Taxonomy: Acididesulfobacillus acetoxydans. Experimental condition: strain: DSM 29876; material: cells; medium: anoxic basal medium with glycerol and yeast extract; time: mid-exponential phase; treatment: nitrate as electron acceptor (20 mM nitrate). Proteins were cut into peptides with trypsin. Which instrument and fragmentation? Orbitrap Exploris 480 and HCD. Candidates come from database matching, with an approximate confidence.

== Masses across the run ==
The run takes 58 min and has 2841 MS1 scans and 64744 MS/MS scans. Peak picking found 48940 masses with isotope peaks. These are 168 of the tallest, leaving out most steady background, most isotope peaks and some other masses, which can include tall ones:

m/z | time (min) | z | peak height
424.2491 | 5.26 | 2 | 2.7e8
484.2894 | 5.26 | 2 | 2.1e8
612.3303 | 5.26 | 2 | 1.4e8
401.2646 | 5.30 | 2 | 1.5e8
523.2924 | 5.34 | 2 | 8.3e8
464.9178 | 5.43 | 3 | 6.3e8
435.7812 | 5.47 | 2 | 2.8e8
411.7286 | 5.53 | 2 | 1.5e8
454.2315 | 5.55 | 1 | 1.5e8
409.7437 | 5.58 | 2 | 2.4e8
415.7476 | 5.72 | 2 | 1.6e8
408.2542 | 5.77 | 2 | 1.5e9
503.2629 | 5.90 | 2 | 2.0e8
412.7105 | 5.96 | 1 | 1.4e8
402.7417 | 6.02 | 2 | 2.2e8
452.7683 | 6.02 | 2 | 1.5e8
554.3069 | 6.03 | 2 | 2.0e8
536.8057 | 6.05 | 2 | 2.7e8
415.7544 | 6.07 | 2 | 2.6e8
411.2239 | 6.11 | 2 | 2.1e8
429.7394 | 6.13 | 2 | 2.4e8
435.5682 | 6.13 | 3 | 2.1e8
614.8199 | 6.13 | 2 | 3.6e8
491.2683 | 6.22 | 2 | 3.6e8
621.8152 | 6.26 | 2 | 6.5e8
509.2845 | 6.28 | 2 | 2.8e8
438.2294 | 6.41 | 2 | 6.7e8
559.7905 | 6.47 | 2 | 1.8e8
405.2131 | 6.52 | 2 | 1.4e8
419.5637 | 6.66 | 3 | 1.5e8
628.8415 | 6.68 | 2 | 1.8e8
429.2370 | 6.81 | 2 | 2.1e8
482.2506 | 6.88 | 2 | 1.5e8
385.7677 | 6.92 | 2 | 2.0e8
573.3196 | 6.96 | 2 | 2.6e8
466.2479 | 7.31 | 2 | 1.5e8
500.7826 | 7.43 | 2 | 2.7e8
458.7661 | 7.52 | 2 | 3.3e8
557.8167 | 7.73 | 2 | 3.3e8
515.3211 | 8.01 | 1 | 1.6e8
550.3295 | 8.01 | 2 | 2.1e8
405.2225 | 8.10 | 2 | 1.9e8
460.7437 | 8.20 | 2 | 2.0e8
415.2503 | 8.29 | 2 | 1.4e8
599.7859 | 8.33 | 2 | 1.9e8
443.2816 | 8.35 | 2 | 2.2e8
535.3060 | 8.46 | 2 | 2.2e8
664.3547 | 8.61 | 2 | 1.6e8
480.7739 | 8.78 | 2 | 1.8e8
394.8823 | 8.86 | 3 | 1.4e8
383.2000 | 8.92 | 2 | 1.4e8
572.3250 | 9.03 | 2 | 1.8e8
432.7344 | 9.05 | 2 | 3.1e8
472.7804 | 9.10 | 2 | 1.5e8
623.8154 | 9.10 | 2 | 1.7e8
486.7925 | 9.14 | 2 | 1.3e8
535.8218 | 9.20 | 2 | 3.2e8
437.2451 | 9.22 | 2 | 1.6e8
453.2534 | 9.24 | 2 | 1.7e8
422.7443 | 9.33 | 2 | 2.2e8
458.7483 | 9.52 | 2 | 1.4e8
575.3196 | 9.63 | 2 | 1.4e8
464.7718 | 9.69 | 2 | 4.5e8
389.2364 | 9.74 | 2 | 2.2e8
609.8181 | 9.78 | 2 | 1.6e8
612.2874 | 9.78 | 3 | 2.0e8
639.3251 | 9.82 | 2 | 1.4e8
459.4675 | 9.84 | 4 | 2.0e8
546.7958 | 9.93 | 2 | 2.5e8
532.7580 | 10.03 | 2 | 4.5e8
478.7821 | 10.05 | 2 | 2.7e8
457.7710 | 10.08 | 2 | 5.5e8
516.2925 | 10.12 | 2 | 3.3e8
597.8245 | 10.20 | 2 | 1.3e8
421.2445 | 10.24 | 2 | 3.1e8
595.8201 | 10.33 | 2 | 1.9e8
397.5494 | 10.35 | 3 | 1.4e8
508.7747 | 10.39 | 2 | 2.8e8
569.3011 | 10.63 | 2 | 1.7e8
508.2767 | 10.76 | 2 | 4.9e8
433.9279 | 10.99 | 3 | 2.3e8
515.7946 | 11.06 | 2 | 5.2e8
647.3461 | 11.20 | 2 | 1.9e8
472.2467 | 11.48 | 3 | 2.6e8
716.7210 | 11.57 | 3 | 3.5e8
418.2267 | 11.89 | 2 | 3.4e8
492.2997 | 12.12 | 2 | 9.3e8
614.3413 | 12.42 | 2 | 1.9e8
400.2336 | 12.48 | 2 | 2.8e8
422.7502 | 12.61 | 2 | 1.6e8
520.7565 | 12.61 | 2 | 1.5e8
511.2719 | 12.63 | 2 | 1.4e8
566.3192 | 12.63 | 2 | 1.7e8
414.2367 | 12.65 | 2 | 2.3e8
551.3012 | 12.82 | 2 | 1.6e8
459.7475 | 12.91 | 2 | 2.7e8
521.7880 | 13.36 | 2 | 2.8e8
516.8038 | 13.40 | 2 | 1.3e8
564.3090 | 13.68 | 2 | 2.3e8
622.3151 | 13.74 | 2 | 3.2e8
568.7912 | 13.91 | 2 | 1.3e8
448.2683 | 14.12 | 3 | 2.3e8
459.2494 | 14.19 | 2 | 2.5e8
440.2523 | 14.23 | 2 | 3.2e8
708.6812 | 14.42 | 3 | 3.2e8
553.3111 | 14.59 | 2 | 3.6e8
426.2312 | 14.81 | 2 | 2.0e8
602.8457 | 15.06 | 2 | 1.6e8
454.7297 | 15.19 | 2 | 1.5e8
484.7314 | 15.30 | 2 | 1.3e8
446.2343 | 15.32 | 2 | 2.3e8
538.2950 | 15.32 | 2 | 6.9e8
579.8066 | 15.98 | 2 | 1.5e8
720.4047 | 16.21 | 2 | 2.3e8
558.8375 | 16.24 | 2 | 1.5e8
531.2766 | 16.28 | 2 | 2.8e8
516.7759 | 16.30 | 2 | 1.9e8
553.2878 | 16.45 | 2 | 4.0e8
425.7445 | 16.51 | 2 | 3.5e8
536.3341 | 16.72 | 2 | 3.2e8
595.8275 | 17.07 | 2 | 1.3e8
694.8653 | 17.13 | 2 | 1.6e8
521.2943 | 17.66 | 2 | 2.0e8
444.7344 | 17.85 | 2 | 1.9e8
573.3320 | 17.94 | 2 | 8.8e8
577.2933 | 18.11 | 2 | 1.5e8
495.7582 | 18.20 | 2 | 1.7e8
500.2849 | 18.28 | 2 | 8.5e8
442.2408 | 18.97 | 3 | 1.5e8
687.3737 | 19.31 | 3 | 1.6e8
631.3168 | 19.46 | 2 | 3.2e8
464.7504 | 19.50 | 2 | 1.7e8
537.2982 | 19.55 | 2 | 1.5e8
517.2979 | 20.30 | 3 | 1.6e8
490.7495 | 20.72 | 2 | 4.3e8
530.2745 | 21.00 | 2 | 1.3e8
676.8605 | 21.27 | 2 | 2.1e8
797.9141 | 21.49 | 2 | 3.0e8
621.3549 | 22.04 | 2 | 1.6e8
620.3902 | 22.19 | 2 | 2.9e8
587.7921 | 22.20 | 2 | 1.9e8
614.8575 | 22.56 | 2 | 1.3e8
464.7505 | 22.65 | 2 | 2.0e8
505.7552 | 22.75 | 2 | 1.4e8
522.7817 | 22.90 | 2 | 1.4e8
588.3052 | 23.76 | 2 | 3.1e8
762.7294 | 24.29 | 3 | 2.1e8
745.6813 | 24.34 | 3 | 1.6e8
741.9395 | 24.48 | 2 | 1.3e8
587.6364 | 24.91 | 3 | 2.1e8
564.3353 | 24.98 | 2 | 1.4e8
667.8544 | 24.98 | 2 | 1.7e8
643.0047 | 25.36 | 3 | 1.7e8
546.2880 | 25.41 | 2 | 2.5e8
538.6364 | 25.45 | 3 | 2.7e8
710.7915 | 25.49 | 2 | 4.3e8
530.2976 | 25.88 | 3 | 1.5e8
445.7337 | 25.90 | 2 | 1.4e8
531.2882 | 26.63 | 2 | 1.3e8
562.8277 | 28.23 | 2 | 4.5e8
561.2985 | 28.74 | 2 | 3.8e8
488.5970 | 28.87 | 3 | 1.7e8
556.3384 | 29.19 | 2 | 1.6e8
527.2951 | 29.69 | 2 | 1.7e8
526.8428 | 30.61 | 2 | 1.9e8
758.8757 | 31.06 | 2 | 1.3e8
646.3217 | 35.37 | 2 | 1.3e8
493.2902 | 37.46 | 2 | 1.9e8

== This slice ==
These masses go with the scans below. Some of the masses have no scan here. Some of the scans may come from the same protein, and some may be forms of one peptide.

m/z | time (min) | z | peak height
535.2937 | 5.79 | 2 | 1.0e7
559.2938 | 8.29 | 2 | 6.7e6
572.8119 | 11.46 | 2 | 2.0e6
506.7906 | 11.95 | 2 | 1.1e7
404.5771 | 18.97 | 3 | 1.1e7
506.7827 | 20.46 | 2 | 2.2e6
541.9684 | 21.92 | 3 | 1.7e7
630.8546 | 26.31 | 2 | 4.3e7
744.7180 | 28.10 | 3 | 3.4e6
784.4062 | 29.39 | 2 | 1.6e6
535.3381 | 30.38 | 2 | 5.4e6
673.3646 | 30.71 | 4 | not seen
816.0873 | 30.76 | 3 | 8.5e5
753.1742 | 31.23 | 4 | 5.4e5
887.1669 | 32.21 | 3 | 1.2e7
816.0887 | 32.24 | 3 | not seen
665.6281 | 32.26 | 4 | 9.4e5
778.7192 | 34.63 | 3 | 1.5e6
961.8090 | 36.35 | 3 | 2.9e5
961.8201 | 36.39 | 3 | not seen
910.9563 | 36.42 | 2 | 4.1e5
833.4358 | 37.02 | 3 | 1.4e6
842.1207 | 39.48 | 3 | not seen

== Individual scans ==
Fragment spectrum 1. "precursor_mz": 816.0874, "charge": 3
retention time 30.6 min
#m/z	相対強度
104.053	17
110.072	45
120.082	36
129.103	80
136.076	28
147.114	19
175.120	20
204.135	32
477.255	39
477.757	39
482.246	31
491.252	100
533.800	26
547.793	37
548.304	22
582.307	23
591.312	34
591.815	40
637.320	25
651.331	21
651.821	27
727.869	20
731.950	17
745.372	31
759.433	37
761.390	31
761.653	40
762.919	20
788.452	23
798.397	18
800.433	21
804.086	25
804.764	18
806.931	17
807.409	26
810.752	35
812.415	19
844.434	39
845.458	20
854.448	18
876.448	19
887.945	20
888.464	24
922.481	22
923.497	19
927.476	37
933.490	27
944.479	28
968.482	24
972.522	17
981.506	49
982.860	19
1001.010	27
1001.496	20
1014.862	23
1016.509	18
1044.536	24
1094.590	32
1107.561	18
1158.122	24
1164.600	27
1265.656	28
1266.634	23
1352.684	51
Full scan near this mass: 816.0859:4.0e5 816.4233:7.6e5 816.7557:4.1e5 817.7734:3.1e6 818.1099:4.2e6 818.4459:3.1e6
Interpretation: MGVADRITHISTGGGASLEFLEGK
Probability correct: 99%
From: Phosphoglycerate kinase (pgk, A0A8S0WDY2)
Peak assignments: 104.053 is immonium M, 110.072 is immonium H, 120.082 is immonium F, 129.103 is y1-H2O, 147.114 is y1, 204.135 is y2, 482.246 is b9-H2O++, 491.252 is b9++, 547.793 is b10++, 582.307 is b11-H2O++, 591.312 is b11++, 591.815 is b11++ iso1, 844.434 is b8, 854.448 is b18-NH3++, 922.481 is y8, 927.476 is b19++, 981.506 is b9, 1001.010 is b20++, 1044.536 is y20++, 1094.590 is b10, 1107.561 is y11, 1158.122 is y23++, 1164.600 is y12, 1265.656 is y13, 1352.684 is y14

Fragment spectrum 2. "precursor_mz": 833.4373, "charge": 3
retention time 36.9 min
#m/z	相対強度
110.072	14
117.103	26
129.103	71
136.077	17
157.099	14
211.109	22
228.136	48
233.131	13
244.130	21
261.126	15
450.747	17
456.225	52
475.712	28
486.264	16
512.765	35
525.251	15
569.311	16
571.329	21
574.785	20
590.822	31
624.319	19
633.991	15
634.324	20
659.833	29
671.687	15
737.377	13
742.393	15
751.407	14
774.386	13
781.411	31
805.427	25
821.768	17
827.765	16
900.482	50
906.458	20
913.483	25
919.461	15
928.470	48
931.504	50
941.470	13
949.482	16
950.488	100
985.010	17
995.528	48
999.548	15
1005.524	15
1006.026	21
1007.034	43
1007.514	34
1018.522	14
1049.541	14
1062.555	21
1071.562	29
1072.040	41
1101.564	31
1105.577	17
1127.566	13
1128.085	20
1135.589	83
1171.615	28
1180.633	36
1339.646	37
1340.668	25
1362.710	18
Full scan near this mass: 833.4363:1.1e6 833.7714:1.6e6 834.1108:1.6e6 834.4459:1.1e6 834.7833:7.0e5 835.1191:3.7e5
Interpretation: GVSLELPTDVVVAPGLGEGVTPTPR + a calcium ion in place of two protons (+37.947 Da) (site open)
Probability correct: 40%
From: Phosphoglycerate kinase (pgk, A0A8S0WDY2), if the peptide is right
Peak assignments: 129.103 is a2, 157.099 is b2, 228.136 is int. GLG, 244.130 is b3, 486.264 is b5, 571.329 is y5, 590.822 is y12++, 781.411 is y23+++, 827.765 is precursor-NH3+++, 913.483 is y9, 941.470 is y19-H2O++, 950.488 is y19++, 1007.034 is y20++, 1062.555 is y21-H2O++, 1071.562 is y21++, 1128.085 is y22++, 1171.615 is y23++, 1180.633 is y12

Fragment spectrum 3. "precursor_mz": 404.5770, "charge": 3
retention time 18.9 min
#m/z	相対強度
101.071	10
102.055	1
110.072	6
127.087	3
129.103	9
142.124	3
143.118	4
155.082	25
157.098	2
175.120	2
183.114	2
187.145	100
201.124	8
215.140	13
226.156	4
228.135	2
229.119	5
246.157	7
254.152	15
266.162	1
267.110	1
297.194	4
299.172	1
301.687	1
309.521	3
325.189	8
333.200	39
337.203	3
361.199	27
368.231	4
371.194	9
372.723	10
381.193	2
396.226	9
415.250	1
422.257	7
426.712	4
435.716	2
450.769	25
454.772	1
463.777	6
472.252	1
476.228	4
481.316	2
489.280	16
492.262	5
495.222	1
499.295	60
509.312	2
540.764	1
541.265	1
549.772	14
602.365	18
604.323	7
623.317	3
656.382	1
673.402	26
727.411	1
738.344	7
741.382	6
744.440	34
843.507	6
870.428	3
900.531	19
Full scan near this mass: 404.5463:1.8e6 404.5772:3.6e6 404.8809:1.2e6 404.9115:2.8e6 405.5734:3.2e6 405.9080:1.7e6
Interpretation: TLPGVAALKDRA
Probability correct: 99%
From: Phosphoglycerate kinase (pgk, A0A8S0WDY2)
Peak assignments: 127.087 is int. PG-CO, 129.103 is int. GV-CO, 155.082 is int. PG, 157.098 is int. GV, 187.145 is a2, 215.140 is b2, 228.135 is int. GVA, 246.157 is y2, 254.152 is int. PGV, 299.172 is int. GVAA, 301.687 is y5++, 325.189 is int. PGVA, 333.200 is y10+++, 337.203 is y6++, 372.723 is y7++, 396.226 is int. PGVAA, 422.257 is y8++, 450.769 is y9++, 472.252 is y4-NH3, 489.280 is y4, 499.295 is y10++, 509.312 is int. PGVAAL, 602.365 is y5, 656.382 is y6-NH3, 673.402 is y6, 727.411 is y7-NH3, 744.440 is y7, 843.507 is y8, 900.531 is y9

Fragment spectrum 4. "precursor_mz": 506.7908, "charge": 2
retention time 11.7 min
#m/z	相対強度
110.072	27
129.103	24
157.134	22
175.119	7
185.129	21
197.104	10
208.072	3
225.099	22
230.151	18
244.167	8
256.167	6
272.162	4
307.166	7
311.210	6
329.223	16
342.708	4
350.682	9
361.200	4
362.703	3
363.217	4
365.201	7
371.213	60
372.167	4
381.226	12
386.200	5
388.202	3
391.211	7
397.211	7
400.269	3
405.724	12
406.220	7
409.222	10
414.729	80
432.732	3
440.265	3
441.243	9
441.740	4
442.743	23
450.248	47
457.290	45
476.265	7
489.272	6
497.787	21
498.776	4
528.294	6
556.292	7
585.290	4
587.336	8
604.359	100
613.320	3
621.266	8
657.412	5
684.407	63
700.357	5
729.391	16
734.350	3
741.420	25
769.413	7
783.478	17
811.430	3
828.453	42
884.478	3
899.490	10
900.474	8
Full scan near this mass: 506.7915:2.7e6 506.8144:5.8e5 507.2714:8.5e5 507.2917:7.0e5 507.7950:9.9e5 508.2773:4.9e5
Interpretation: LASHFGRPK
Probability correct: 99%
From: Phosphoglycerate kinase (pgk, A0A8S0WDY2)
Peak assignments: 110.072 is immonium H, 129.103 is y1-H2O, 157.134 is a2, 185.129 is b2, 197.104 is int. SH-CO, 225.099 is int. SH, 244.167 is y2, 272.162 is b3, 361.200 is int. FGR, 362.703 is y6-NH3++, 371.213 is y6++, 372.167 is int. SHF, 381.226 is a4, 391.211 is b4-H2O, 400.269 is y3, 405.724 is y7-H2O++, 406.220 is y7-NH3++, 409.222 is b4, 414.729 is y7++, 440.265 is y4-NH3, 441.243 is y8-H2O++, 441.740 is y8-NH3++, 450.248 is y8++, 457.290 is y4, 497.787 is precursor-H2O++, 528.294 is a5, 556.292 is b5, 587.336 is y5-NH3, 604.359 is y5, 741.420 is y6, 769.413 is b7, 811.430 is y7-NH3, 828.453 is y7, 899.490 is y8

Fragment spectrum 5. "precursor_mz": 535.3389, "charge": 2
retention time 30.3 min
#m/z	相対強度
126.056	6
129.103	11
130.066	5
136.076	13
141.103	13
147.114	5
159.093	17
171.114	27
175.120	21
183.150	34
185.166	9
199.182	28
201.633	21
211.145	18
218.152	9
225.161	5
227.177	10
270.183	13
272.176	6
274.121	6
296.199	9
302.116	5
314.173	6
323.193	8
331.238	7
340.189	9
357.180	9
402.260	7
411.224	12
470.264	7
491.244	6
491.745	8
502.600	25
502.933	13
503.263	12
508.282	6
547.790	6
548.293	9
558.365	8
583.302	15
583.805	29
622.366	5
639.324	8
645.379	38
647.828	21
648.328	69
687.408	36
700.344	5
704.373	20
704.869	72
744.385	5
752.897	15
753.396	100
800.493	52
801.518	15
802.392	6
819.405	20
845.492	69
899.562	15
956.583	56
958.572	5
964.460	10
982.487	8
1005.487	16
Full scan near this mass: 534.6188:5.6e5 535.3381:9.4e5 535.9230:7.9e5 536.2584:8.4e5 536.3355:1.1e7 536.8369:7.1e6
Interpretation: IGVIENLLAK
Probability correct: 99%
From: Phosphoglycerate kinase (pgk, A0A8S0WDY2)
Peak assignments: 129.103 is y1-H2O, 147.114 is y1, 171.114 is b2, 218.152 is y2, 270.183 is b3, 331.238 is y3, 558.365 is y5, 687.408 is y6, 800.493 is y7, 899.562 is y8, 956.583 is y9

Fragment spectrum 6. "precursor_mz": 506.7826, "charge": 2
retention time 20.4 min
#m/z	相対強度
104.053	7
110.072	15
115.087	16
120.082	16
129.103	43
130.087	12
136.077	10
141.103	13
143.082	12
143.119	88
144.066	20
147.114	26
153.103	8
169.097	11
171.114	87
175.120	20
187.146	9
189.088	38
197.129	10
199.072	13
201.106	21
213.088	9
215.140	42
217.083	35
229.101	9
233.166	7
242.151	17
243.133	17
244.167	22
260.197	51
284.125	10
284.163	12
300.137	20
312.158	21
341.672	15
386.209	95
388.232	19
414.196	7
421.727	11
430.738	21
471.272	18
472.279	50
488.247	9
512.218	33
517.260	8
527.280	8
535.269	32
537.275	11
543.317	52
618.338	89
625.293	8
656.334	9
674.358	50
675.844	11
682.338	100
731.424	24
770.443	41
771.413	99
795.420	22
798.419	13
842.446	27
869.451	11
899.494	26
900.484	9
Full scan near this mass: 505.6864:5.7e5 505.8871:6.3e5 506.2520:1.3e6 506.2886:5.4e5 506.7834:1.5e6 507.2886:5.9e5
Interpretation: GIAPMAPDLK
Probability correct: 99%
From: Substrate binding domain of ABC-type glycine betaine transport system (DEACI_1612, A0A8S0X251)
Peak assignments: 104.053 is immonium M, 129.103 is y1-H2O, 130.087 is y1-NH3, 141.103 is int. AP-CO, 143.119 is a2, 147.114 is y1, 153.103 is b2-H2O, 169.097 is int. AP, 171.114 is b2, 201.106 is int. PM-CO, 213.088 is int. PD, 229.101 is int. PM, 242.151 is b3, 260.197 is y2, 284.125 is int. APD, 300.137 is int. APM, 386.209 is y7++, 421.727 is y8++, 472.279 is y4, 512.218 is int. PMAPD, 543.317 is y5, 674.358 is y6, 771.413 is y7, 842.446 is y8
Apparently also in the isolation window: DTIFM[Oxidation]NVR (2+), giving 175.120 is y1, 217.083 is b2, 388.232 is y3, 535.269 is y4, 682.338 is y5, 795.420 is y6

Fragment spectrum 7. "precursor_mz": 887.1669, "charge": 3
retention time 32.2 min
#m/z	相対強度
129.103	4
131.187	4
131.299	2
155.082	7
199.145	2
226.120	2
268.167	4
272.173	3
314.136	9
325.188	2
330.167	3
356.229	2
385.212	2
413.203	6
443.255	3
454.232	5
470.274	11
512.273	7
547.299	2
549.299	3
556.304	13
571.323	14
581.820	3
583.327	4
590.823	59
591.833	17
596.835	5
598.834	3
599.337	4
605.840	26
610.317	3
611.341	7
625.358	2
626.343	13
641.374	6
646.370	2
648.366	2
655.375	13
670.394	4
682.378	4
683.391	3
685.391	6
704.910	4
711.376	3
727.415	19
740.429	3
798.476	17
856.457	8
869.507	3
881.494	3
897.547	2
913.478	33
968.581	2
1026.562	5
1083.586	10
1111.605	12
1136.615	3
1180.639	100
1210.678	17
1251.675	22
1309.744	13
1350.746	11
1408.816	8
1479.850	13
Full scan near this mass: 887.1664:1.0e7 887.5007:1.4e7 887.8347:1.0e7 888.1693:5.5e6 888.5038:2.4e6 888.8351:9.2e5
Interpretation: AKGVSLELPTDVVVAPGLGEGVTPTPR
Probability correct: 99%
From: Phosphoglycerate kinase (pgk, A0A8S0WDY2)
Peak assignments: 155.082 is int. PG, 199.145 is int. VV, 226.120 is int. APG, 268.167 is int. VAP, 272.173 is y2, 314.136 is int. PTD, 325.188 is int. VAPG, 330.167 is int. SLE, 356.229 is b4, 413.203 is int. PTDV, 443.255 is int. SLEL, 454.232 is int. PGLGE, 470.274 is y4, 512.273 is int. PTDVV, 547.299 is b11-H2O++, 556.304 is b11++, 571.323 is y5, 581.820 is y12-H2O++, 590.823 is y12++, 596.835 is b12-H2O++, 605.840 is b12++, 611.341 is int. PTDVVV, 626.343 is y13++, 646.370 is b13-H2O++, 655.375 is b13++, 670.394 is y6, 685.391 is b7, 704.910 is b14++, 727.415 is y7, 740.429 is b15++, 798.476 is b8, 856.457 is y8, 881.494 is precursor-NH3+++, 913.478 is y9, 1026.562 is y10, 1083.586 is y11, 1111.605 is b11, 1180.639 is y12, 1210.678 is b12, 1251.675 is y13, 1309.744 is b13, 1350.746 is y14, 1408.816 is b14, 1479.850 is b15

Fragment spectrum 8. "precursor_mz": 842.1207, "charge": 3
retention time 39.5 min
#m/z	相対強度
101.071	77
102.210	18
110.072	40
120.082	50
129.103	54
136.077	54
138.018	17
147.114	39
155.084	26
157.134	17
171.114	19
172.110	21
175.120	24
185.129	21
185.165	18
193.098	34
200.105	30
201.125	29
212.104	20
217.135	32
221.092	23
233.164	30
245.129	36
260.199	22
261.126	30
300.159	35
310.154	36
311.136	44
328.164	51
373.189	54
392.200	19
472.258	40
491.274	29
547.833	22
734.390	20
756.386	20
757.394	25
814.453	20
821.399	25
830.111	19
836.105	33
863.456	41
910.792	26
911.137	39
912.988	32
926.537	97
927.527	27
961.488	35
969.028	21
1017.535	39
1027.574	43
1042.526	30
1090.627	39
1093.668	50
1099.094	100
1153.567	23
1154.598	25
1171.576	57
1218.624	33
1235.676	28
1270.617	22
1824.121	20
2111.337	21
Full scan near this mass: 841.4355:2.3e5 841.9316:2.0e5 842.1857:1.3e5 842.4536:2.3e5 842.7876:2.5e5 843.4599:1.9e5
Interpretation: QAQPFQVIVDYAHTPDGLANVLK
Probability correct: 90%
From: UDP-N-acetylmuramoyl-L-alanyl-D-glutamate--2,6-diaminopimelate ligase (murE, A0A8S0VYC2)
Peak assignments: 101.071 is a1, 110.072 is immonium H, 120.082 is immonium F, 129.103 is y1-H2O, 136.077 is immonium Y, 147.114 is y1, 157.134 is int. LA-CO, 171.114 is int. GL, 172.110 is a2, 185.129 is int. LA, 200.105 is b2, 217.135 is int. PF-CO, 245.129 is int. PF, 260.199 is y2, 310.154 is b3-H2O, 311.136 is b3-NH3, 328.164 is b3, 373.189 is int. QPF, 472.258 is int. PFQV, 757.394 is y14++, 836.105 is precursor-H2O+++, 863.456 is y16++, 912.988 is y17++, 926.537 is y9, 1027.574 is y10, 1099.094 is y20++, 1154.598 is y21-NH3++, 1235.676 is y12

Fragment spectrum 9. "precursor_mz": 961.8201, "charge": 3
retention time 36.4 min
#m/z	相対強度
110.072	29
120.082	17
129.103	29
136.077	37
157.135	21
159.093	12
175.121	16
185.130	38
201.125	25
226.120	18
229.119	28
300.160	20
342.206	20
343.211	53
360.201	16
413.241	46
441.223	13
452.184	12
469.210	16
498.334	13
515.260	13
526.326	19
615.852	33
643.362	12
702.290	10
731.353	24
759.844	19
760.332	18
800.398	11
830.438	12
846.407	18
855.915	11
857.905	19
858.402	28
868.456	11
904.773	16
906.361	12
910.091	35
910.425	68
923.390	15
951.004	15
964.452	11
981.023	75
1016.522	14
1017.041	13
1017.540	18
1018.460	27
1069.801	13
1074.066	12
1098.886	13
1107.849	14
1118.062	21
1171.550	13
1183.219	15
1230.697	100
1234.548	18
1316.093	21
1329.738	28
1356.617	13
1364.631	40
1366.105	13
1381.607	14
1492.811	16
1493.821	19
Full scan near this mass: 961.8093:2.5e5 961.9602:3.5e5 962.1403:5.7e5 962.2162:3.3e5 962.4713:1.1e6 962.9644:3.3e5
Interpretation: DLGSNYSDAPQGWYVPTYLIKGDPAR
Probability correct: 90%
From: Substrate binding domain of ABC-type glycine betaine transport system (DEACI_1612, A0A8S0X251)
Peak assignments: 136.077 is immonium Y, 159.093 is immonium W, 175.121 is y1, 201.125 is a2, 229.119 is b2, 343.211 is y3, 452.184 is int. SNYS, 469.210 is b5-H2O, 515.260 is y5, 615.852 is y11++, 643.362 is y6, 731.353 is int. PQGWYV, 868.456 is y15++, 906.361 is b9-NH3, 923.390 is b9, 981.023 is y17++, 1016.522 is y18++, 1074.066 is y19++, 1230.697 is y11, 1329.738 is y12, 1492.811 is y13, 1493.821 is y13 iso1
Apparently also in the isolation window: LALDLIEADYPPEHYNIYPVHFTDGDNIGSDNAR (4+), giving 185.130 is b2, 360.201 is y3, 413.241 is b4, 526.326 is b5, 846.407 is y8, 1018.460 is y10, 1381.607 is y13

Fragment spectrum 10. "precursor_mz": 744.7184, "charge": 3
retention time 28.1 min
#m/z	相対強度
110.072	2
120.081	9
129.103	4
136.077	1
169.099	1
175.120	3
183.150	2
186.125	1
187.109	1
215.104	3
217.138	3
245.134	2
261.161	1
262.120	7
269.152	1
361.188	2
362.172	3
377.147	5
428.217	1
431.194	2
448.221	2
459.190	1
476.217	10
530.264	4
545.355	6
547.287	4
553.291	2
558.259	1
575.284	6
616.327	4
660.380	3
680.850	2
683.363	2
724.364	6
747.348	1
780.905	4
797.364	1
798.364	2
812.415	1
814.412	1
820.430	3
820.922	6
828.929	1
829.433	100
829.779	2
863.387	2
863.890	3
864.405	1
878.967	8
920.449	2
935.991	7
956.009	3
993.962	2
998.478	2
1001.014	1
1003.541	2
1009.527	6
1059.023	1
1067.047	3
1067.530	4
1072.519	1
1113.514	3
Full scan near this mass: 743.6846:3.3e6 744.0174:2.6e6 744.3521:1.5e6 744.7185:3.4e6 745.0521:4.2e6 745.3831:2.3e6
Interpretation: VDFNVPLSEGGQITDDTRIR
Probability correct: 99%
From: Phosphoglycerate kinase (pgk, A0A8S0WDY2)
Peak assignments: 120.081 is immonium F, 175.120 is y1, 187.109 is a2, 215.104 is b2, 262.120 is int. FN, 361.188 is int. FNV, 362.172 is b3, 377.147 is int. DFN, 448.221 is a4, 459.190 is b4-NH3, 476.217 is b4, 545.355 is y4, 547.287 is a5, 558.259 is b5-NH3, 575.284 is b5, 616.327 is y11++, 660.380 is y5, 680.850 is y12++, 724.364 is y13++, 780.905 is y14++, 820.430 is y15-H2O++, 820.922 is y15-NH3++, 829.433 is y15++, 878.967 is y16++, 935.991 is y17++, 1001.014 is y18-NH3++, 1009.527 is y18++, 1067.047 is y19++

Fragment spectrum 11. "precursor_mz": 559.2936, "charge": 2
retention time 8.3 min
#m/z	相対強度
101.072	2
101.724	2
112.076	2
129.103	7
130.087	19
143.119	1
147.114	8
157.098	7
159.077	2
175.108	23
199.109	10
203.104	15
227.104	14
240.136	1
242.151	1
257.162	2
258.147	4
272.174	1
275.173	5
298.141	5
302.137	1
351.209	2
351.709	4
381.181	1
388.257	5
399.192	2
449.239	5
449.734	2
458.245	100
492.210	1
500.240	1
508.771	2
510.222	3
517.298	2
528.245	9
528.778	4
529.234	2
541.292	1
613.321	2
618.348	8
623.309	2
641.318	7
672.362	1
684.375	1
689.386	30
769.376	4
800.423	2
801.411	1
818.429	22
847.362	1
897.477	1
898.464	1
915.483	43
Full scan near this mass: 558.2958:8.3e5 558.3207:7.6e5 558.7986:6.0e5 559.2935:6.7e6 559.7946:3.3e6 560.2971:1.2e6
Interpretation: TTPEATEIQK
Probability correct: 99%
From: UDP-N-acetylmuramoyl-L-alanyl-D-glutamate--2,6-diaminopimelate ligase (murE, A0A8S0VYC2)
Peak assignments: 101.072 is immonium Q, 129.103 is y1-H2O, 130.087 is y1-NH3, 147.114 is y1, 175.108 is a2, 199.109 is int. TP, 203.104 is b2, 227.104 is int. PE, 242.151 is int. IQ, 257.162 is y2-H2O, 258.147 is y2-NH3, 275.173 is y2, 298.141 is int. PEA, 302.137 is int. EAT, 388.257 is y3, 399.192 is int. TPEA, 449.239 is y8-H2O++, 449.734 is y8-NH3++, 458.245 is y8++, 500.240 is b5, 508.771 is y9++, 517.298 is y4, 618.348 is y5, 641.318 is int. PEATEI, 672.362 is y6-NH3, 689.386 is y6, 800.423 is y7-H2O, 801.411 is y7-NH3, 818.429 is y7, 897.477 is y8-H2O, 898.464 is y8-NH3, 915.483 is y8

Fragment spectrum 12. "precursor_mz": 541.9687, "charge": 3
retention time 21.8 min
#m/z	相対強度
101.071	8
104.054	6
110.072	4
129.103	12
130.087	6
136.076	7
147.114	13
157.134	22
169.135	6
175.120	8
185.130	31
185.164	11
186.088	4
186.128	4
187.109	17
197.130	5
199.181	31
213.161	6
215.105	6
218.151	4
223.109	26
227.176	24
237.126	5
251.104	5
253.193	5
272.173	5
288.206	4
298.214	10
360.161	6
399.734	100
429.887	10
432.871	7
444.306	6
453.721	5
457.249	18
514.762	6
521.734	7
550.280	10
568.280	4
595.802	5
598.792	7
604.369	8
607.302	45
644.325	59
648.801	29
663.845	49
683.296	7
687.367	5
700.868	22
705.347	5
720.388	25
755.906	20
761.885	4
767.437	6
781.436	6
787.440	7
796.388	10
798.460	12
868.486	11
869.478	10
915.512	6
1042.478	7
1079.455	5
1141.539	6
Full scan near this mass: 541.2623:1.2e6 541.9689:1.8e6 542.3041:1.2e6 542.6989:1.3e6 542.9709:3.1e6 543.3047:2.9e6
Interpretation: IAIINADDPAADRLR
Probability correct: 99%
From: UDP-N-acetylmuramoyl-L-alanyl-D-glutamate--2,6-diaminopimelate ligase (murE, A0A8S0VYC2)
Peak assignments: 157.134 is a2, 175.120 is y1, 185.130 is b2, 186.088 is int. NA, 199.181 is int. II-CO, 227.176 is int. II, 288.206 is y2, 298.214 is b3, 399.734 is y7++, 444.306 is y3, 457.249 is y8++, 514.762 is y9++, 550.280 is y10++, 598.792 is y11-NH3++, 607.302 is y11++, 663.845 is y12++, 720.388 is y13++, 755.906 is y14++, 781.436 is y7-NH3, 798.460 is y7

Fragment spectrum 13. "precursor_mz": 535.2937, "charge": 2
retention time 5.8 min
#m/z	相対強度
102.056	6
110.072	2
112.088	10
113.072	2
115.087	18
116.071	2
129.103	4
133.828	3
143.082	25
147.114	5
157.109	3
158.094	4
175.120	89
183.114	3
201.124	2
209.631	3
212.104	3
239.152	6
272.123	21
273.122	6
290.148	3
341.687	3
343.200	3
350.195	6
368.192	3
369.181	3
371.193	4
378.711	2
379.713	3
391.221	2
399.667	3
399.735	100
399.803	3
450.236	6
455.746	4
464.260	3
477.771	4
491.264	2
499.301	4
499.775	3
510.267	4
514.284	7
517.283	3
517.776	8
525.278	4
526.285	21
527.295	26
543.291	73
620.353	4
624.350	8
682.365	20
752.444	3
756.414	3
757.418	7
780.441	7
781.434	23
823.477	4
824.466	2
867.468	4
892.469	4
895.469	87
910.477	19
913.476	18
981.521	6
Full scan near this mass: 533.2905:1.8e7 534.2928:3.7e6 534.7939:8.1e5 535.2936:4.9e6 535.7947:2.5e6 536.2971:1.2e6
Interpretation: AAEVRPGVDR
Probability correct: 99%
From: UDP-N-acetylmuramoyl-L-alanyl-D-glutamate--2,6-diaminopimelate ligase (murE, A0A8S0VYC2)
Peak assignments: 102.056 is immonium E, 112.088 is immonium R-NH3, 115.087 is a2, 143.082 is b2, 157.109 is y1-H2O, 158.094 is y1-NH3, 175.120 is y1, 272.123 is b3, 273.122 is y2-NH3, 290.148 is y2, 341.687 is y6-NH3++, 343.200 is a4, 369.181 is int. PGVD, 371.193 is b4, 391.221 is y7-NH3++, 399.735 is y7++, 455.746 is y8-NH3++, 464.260 is y8++, 491.264 is y9-NH3++, 499.301 is a5, 499.775 is y9++, 510.267 is b5-NH3, 525.278 is y5-H2O, 526.285 is precursor-H2O++, 527.295 is b5, 543.291 is y5, 624.350 is b6, 682.365 is y6-NH3, 752.444 is a8, 780.441 is b8, 781.434 is y7-NH3, 867.468 is a9, 895.469 is b9, 910.477 is y8-NH3, 981.521 is y9-NH3

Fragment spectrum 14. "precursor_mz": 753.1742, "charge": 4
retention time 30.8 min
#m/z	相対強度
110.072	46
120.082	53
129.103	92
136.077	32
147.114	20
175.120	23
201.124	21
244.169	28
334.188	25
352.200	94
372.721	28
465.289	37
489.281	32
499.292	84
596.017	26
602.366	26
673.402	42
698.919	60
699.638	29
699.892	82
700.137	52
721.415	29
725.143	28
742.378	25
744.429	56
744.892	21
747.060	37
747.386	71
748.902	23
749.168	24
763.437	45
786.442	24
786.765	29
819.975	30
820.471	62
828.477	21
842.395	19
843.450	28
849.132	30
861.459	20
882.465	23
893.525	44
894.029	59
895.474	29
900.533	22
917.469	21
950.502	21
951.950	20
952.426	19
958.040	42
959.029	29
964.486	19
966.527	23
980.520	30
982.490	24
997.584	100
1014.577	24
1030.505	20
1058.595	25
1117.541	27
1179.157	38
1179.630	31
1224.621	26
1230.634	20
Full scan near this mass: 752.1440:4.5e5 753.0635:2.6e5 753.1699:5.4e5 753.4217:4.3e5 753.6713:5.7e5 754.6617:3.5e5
Against scan 3, the neutral mass is about 1797.96 Da heavier. Shared peaks include that scan's y4, y5, y6, y7, y7++, y9 and y10++.
Interpretation: ITHISTGGGASLEFLEGKTLPGVAALKDRA
Probability correct: 99%
From: Phosphoglycerate kinase (pgk, A0A8S0WDY2)
Peak assignments: 110.072 is immonium H, 120.082 is immonium F, 201.124 is int. IS, 334.188 is b3-H2O, 352.200 is b3, 372.721 is y7++, 465.289 is b4, 489.281 is y4, 499.292 is y10++, 596.017 is y17+++, 602.366 is y5, 673.402 is y6, 698.919 is y14++, 699.638 is y28++++, 699.892 is y28++++ iso1, 700.137 is y28++++ iso2, 744.429 is y7, 748.902 is precursor-NH3++++, 763.437 is y15++, 786.442 is y24+++, 819.975 is y16++, 849.132 is y26+++, 893.525 is y17++, 894.029 is y17++ iso1, 895.474 is b10, 900.533 is y9, 950.502 is b19++, 958.040 is y18++, 964.486 is b11-H2O, 982.490 is b11, 997.584 is y10, 1014.577 is y19++, 1179.157 is y24++, 1224.621 is b13

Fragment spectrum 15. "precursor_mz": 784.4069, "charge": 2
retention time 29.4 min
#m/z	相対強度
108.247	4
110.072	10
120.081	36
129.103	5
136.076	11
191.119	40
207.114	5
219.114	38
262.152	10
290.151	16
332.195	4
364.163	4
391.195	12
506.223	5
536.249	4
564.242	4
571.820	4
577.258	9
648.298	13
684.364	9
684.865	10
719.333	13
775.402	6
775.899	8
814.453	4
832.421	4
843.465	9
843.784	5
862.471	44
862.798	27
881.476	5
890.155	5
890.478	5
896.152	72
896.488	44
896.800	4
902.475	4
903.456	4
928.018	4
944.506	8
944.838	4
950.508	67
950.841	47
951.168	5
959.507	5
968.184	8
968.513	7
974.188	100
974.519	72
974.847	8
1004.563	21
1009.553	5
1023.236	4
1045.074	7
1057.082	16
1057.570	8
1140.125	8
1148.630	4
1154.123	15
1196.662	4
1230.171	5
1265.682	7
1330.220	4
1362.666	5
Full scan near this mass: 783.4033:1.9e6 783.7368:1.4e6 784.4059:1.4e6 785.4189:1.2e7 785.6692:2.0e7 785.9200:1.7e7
Interpretation: no peptide assigned

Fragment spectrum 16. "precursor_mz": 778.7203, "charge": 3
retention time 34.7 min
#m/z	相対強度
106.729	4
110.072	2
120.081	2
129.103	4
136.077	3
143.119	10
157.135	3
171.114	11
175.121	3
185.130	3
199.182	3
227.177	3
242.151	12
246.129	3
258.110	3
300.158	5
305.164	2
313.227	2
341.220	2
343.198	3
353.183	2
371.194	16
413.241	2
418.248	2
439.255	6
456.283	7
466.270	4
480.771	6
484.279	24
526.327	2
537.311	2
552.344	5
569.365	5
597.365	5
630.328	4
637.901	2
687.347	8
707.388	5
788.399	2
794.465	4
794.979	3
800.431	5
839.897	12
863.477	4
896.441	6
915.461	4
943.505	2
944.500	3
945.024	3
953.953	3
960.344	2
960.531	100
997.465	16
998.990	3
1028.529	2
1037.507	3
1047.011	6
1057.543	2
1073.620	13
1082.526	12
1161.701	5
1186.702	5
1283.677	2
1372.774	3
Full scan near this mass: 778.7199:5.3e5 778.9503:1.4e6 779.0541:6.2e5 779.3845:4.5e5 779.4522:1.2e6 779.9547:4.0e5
Interpretation: AVAVSDIPAEEMALDIGPASAER, carrying a sodium ion in place of a proton (+21.982 Da) at an undetermined site
Probability correct: 90%
From: Phosphoglycerate kinase (pgk, A0A8S0WDY2)
Peak assignments: 143.119 is a2, 171.114 is b2, 175.121 is y1, 242.151 is b3, 300.158 is int. ALD, 313.227 is a4, 341.220 is b4, 413.241 is int. ALDI, 630.328 is y6, 687.347 is y7, 800.431 is y8, 839.897 is y16++, 896.441 is y17++, 915.461 is y9, 953.953 is y18++, 997.465 is y19++, 1047.011 is y20++, 1082.526 is y21++

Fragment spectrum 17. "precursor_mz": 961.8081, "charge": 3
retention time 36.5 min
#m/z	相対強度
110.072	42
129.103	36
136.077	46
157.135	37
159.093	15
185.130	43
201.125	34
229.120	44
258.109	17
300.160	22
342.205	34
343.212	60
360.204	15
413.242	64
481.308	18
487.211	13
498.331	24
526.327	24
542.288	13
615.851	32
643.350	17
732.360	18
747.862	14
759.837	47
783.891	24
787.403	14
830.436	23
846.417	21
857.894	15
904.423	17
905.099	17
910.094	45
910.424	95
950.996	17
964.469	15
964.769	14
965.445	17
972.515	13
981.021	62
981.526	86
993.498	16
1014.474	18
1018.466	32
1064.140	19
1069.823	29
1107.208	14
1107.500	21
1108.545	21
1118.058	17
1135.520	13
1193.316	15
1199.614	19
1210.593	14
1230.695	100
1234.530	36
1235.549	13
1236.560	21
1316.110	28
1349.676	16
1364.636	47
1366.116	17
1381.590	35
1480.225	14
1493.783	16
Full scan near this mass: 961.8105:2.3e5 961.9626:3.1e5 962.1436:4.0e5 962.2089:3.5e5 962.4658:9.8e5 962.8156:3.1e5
The same precursor as scan 9 and at about the same time. Shared peaks include that scan's b2, y3, y11, y11++ and y17++.
Interpretation: DLGSNYSDAPQGWYVPTYLIKGDPAR
Probability correct: 60%
From: Substrate binding domain of ABC-type glycine betaine transport system (DEACI_1612, A0A8S0X251), if the peptide is right
Peak assignments: 136.077 is immonium Y, 159.093 is immonium W, 201.125 is a2, 229.120 is b2, 343.212 is y3, 615.851 is y11++, 972.515 is y17-NH3++, 981.021 is y17++, 981.526 is y17++ iso1, 1230.695 is y11
Apparently also in the isolation window: LALDLIEADYPPEHYNIYPVHFTDGDNIGSDNAR (4+), giving 185.130 is b2, 360.204 is y3, 413.242 is b4, 526.327 is b5, 846.417 is y8, 1018.466 is y10

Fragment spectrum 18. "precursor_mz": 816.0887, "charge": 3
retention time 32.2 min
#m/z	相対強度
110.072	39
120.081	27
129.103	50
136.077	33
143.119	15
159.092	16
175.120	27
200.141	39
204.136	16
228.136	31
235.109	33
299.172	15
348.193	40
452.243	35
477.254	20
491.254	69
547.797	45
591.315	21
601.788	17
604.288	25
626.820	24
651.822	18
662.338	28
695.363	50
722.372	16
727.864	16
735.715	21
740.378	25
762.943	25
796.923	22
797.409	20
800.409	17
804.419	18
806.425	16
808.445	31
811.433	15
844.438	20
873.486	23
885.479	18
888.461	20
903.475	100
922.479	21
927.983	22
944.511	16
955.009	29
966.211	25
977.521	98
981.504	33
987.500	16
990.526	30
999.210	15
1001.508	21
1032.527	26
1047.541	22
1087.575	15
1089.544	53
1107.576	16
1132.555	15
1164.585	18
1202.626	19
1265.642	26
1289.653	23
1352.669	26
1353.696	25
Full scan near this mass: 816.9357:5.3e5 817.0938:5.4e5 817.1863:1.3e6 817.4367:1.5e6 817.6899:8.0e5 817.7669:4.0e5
The same precursor as scan 1, but 2 min later. Recurring here: scan 1's b10++, b11++, y2, y8, y11, y12, y13 and y14.
Interpretation: MGVADRITHISTGGGASLEFLEGK
Probability correct: 90%
From: Phosphoglycerate kinase (pgk, A0A8S0WDY2)
Peak assignments: 110.072 is immonium H, 120.081 is immonium F, 129.103 is y1-H2O, 204.136 is y2, 491.254 is b9++, 547.797 is b10++, 591.315 is b11++, 722.372 is y6, 797.409 is b17-H2O++, 844.438 is b8, 922.479 is y8, 981.504 is b9, 1032.527 is y10-H2O, 1089.544 is y11-H2O, 1107.576 is y11, 1164.585 is y12, 1265.642 is y13, 1352.669 is y14
Apparently also in the isolation window: NLATGRPVEQGEAVGIIAAQSIGEPGTQLTMR (4+), giving 175.120 is y1, 228.136 is b2, 299.172 is b3, 806.425 is y7, 903.475 is y8, 1202.626 is y11, 1289.653 is y12

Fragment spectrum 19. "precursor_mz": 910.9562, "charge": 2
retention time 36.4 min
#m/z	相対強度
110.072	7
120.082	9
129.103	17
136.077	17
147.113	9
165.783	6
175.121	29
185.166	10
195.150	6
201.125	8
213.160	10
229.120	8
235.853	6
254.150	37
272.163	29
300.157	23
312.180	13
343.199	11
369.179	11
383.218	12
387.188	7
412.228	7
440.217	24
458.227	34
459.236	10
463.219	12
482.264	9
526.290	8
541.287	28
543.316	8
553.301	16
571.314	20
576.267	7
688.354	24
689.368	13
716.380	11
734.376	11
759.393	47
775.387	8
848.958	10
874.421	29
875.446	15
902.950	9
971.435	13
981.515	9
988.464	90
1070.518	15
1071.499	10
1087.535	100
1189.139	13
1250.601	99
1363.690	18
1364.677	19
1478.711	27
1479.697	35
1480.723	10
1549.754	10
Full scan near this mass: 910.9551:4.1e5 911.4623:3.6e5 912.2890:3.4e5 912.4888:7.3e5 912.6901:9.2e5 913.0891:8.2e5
Interpretation: ASLADLYVNDAFGTAHR
Probability correct: 99%
From: Phosphoglycerate kinase (pgk, A0A8S0WDY2)
Peak assignments: 110.072 is immonium H, 120.082 is immonium F, 136.077 is immonium Y, 175.121 is y1, 201.125 is int. SL, 229.120 is int. DL, 254.150 is b3-H2O, 272.163 is b3, 300.157 is int. LAD, 312.180 is y2, 343.199 is b4, 383.218 is y3, 387.188 is int. SLAD, 440.217 is b5-H2O, 458.227 is b5, 463.219 is int. ADLY, 541.287 is y5, 543.316 is a6, 553.301 is b6-H2O, 571.314 is b6, 688.354 is y6, 734.376 is b7, 759.393 is y7, 775.387 is y14++, 874.421 is y8, 875.446 is y16++, 971.435 is y9-NH3, 988.464 is y9, 1070.518 is y10-NH3, 1087.535 is y10, 1250.601 is y11, 1363.690 is y12, 1478.711 is y13, 1549.754 is y14

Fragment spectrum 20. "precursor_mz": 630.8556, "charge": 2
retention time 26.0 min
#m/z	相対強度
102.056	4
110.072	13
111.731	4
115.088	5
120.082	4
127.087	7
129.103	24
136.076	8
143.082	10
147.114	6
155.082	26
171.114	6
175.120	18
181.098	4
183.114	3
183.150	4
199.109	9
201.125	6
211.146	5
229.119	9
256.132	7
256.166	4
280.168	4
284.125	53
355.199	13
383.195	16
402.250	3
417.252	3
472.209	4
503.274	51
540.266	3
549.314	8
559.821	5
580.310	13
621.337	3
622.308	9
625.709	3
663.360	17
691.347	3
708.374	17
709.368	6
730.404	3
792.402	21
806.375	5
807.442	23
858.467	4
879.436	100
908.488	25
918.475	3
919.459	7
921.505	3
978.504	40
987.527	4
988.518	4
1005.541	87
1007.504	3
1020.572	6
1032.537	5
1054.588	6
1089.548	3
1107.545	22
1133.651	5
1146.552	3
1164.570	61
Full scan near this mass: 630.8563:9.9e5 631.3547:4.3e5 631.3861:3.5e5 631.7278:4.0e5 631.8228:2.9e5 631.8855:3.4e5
Interpretation: AALPTVQYLER
Probability correct: 99%
From: Phosphoglycerate kinase (pgk, A0A8S0WDY2)
Peak assignments: 102.056 is immonium E, 115.088 is a2, 136.076 is immonium Y, 143.082 is b2, 175.120 is y1, 256.166 is b3, 417.252 is y3, 503.274 is y8++, 559.821 is y9++, 580.310 is y4, 691.347 is y5-NH3, 708.374 is y5, 807.442 is y6, 908.488 is y7, 987.527 is y8-H2O, 988.518 is y8-NH3, 1005.541 is y8

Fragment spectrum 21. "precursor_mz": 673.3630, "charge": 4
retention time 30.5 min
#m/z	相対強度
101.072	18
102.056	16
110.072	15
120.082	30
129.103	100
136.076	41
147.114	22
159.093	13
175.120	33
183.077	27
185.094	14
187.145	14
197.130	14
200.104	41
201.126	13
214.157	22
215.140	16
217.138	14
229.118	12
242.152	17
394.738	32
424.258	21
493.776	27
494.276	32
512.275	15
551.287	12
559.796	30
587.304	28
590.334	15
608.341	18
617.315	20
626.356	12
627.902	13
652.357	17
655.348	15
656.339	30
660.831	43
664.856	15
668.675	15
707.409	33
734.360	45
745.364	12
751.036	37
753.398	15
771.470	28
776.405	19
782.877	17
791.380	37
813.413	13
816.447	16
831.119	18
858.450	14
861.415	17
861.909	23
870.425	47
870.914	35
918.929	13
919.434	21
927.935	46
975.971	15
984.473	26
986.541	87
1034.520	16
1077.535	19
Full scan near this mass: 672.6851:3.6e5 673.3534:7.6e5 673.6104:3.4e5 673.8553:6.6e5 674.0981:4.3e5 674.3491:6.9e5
Interpretation: AQGYSVGKSLLEEDKVPLAQDLMAK
Probability correct: 90%
From: Phosphoglycerate kinase (pgk, A0A8S0WDY2)
Peak assignments: 101.072 is immonium Q, 102.056 is immonium E, 129.103 is y1-H2O, 136.076 is immonium Y, 147.114 is y1, 183.077 is b2-NH3, 200.104 is b2, 201.126 is y2-NH3, 493.776 is y9++, 494.276 is y9++ iso1, 776.405 is y7, 831.119 is y23+++, 861.415 is b9-NH3, 986.541 is y9

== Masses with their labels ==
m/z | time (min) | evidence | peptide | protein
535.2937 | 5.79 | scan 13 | AAEVRPGVDR | murE
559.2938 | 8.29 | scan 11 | TTPEATEIQK | murE
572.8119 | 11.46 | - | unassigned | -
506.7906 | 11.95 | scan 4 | LASHFGRPK | pgk
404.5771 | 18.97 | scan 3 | TLPGVAALKDRA | pgk
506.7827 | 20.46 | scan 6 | GIAPMAPDLK | Substrate binding domain of ABC-type glycine betaine transport system (A0A8S0X251)
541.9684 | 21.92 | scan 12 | IAIINADDPAADRLR | murE
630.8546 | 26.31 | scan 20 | AALPTVQYLER | pgk
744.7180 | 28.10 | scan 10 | VDFNVPLSEGGQITDDTRIR | pgk
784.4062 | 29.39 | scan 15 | unassigned | -
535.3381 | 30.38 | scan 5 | IGVIENLLAK | pgk
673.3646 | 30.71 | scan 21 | AQGYSVGKSLLEEDKVPLAQDLMAK | pgk
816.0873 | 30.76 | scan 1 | MGVADRITHISTGGGASLEFLEGK | pgk
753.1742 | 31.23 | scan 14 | ITHISTGGGASLEFLEGKTLPGVAALKDRA | pgk
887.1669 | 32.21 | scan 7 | AKGVSLELPTDVVVAPGLGEGVTPTPR | pgk
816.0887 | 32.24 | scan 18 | MGVADRITHISTGGGASLEFLEGK | pgk
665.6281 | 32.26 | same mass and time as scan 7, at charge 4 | AKGVSLELPTDVVVAPGLGEGVTPTPR | pgk
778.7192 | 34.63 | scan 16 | AVAVSDIPAEEMALDIGPASAER + a sodium ion in place of a proton (+21.982 Da) (site open) | pgk
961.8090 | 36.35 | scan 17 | DLGSNYSDAPQGWYVPTYLIKGDPAR (uncertain) | Substrate binding domain of ABC-type glycine betaine transport system (A0A8S0X251), if the peptide is right
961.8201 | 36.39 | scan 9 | DLGSNYSDAPQGWYVPTYLIKGDPAR | Substrate binding domain of ABC-type glycine betaine transport system (A0A8S0X251)
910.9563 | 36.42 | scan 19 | ASLADLYVNDAFGTAHR | pgk
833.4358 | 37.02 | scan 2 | GVSLELPTDVVVAPGLGEGVTPTPR + a calcium ion in place of two protons (+37.947 Da) (site open) (only a guess) | pgk, if the peptide is right
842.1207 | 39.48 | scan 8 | QAQPFQVIVDYAHTPDGLANVLK | murE

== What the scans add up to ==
- Scans 1, 3, 4, 5, 7, 10, 14, 16, 18, 19, 20 and 21: 11 peptides of Phosphoglycerate kinase (pgk, A0A8S0WDY2). These scans cover residues 20-50, 57-65, 136-152, 203-212, 229-253, 256-305 and 362-397 of its 397 residues. Scan 2 may belong here too.
- Scans 6 and 9: 2 peptides of Substrate binding domain of ABC-type glycine betaine transport system (DEACI_1612, A0A8S0X251). These scans cover residues 117-152 of its 346 residues. Scan 17 may belong here too.
- Scans 8, 11, 12 and 13: 4 peptides of UDP-N-acetylmuramoyl-L-alanyl-D-glutamate--2,6-diaminopimelate ligase (murE, A0A8S0VYC2). These scans cover residues 160-169, 242-256, 276-285 and 348-370 of its 502 residues.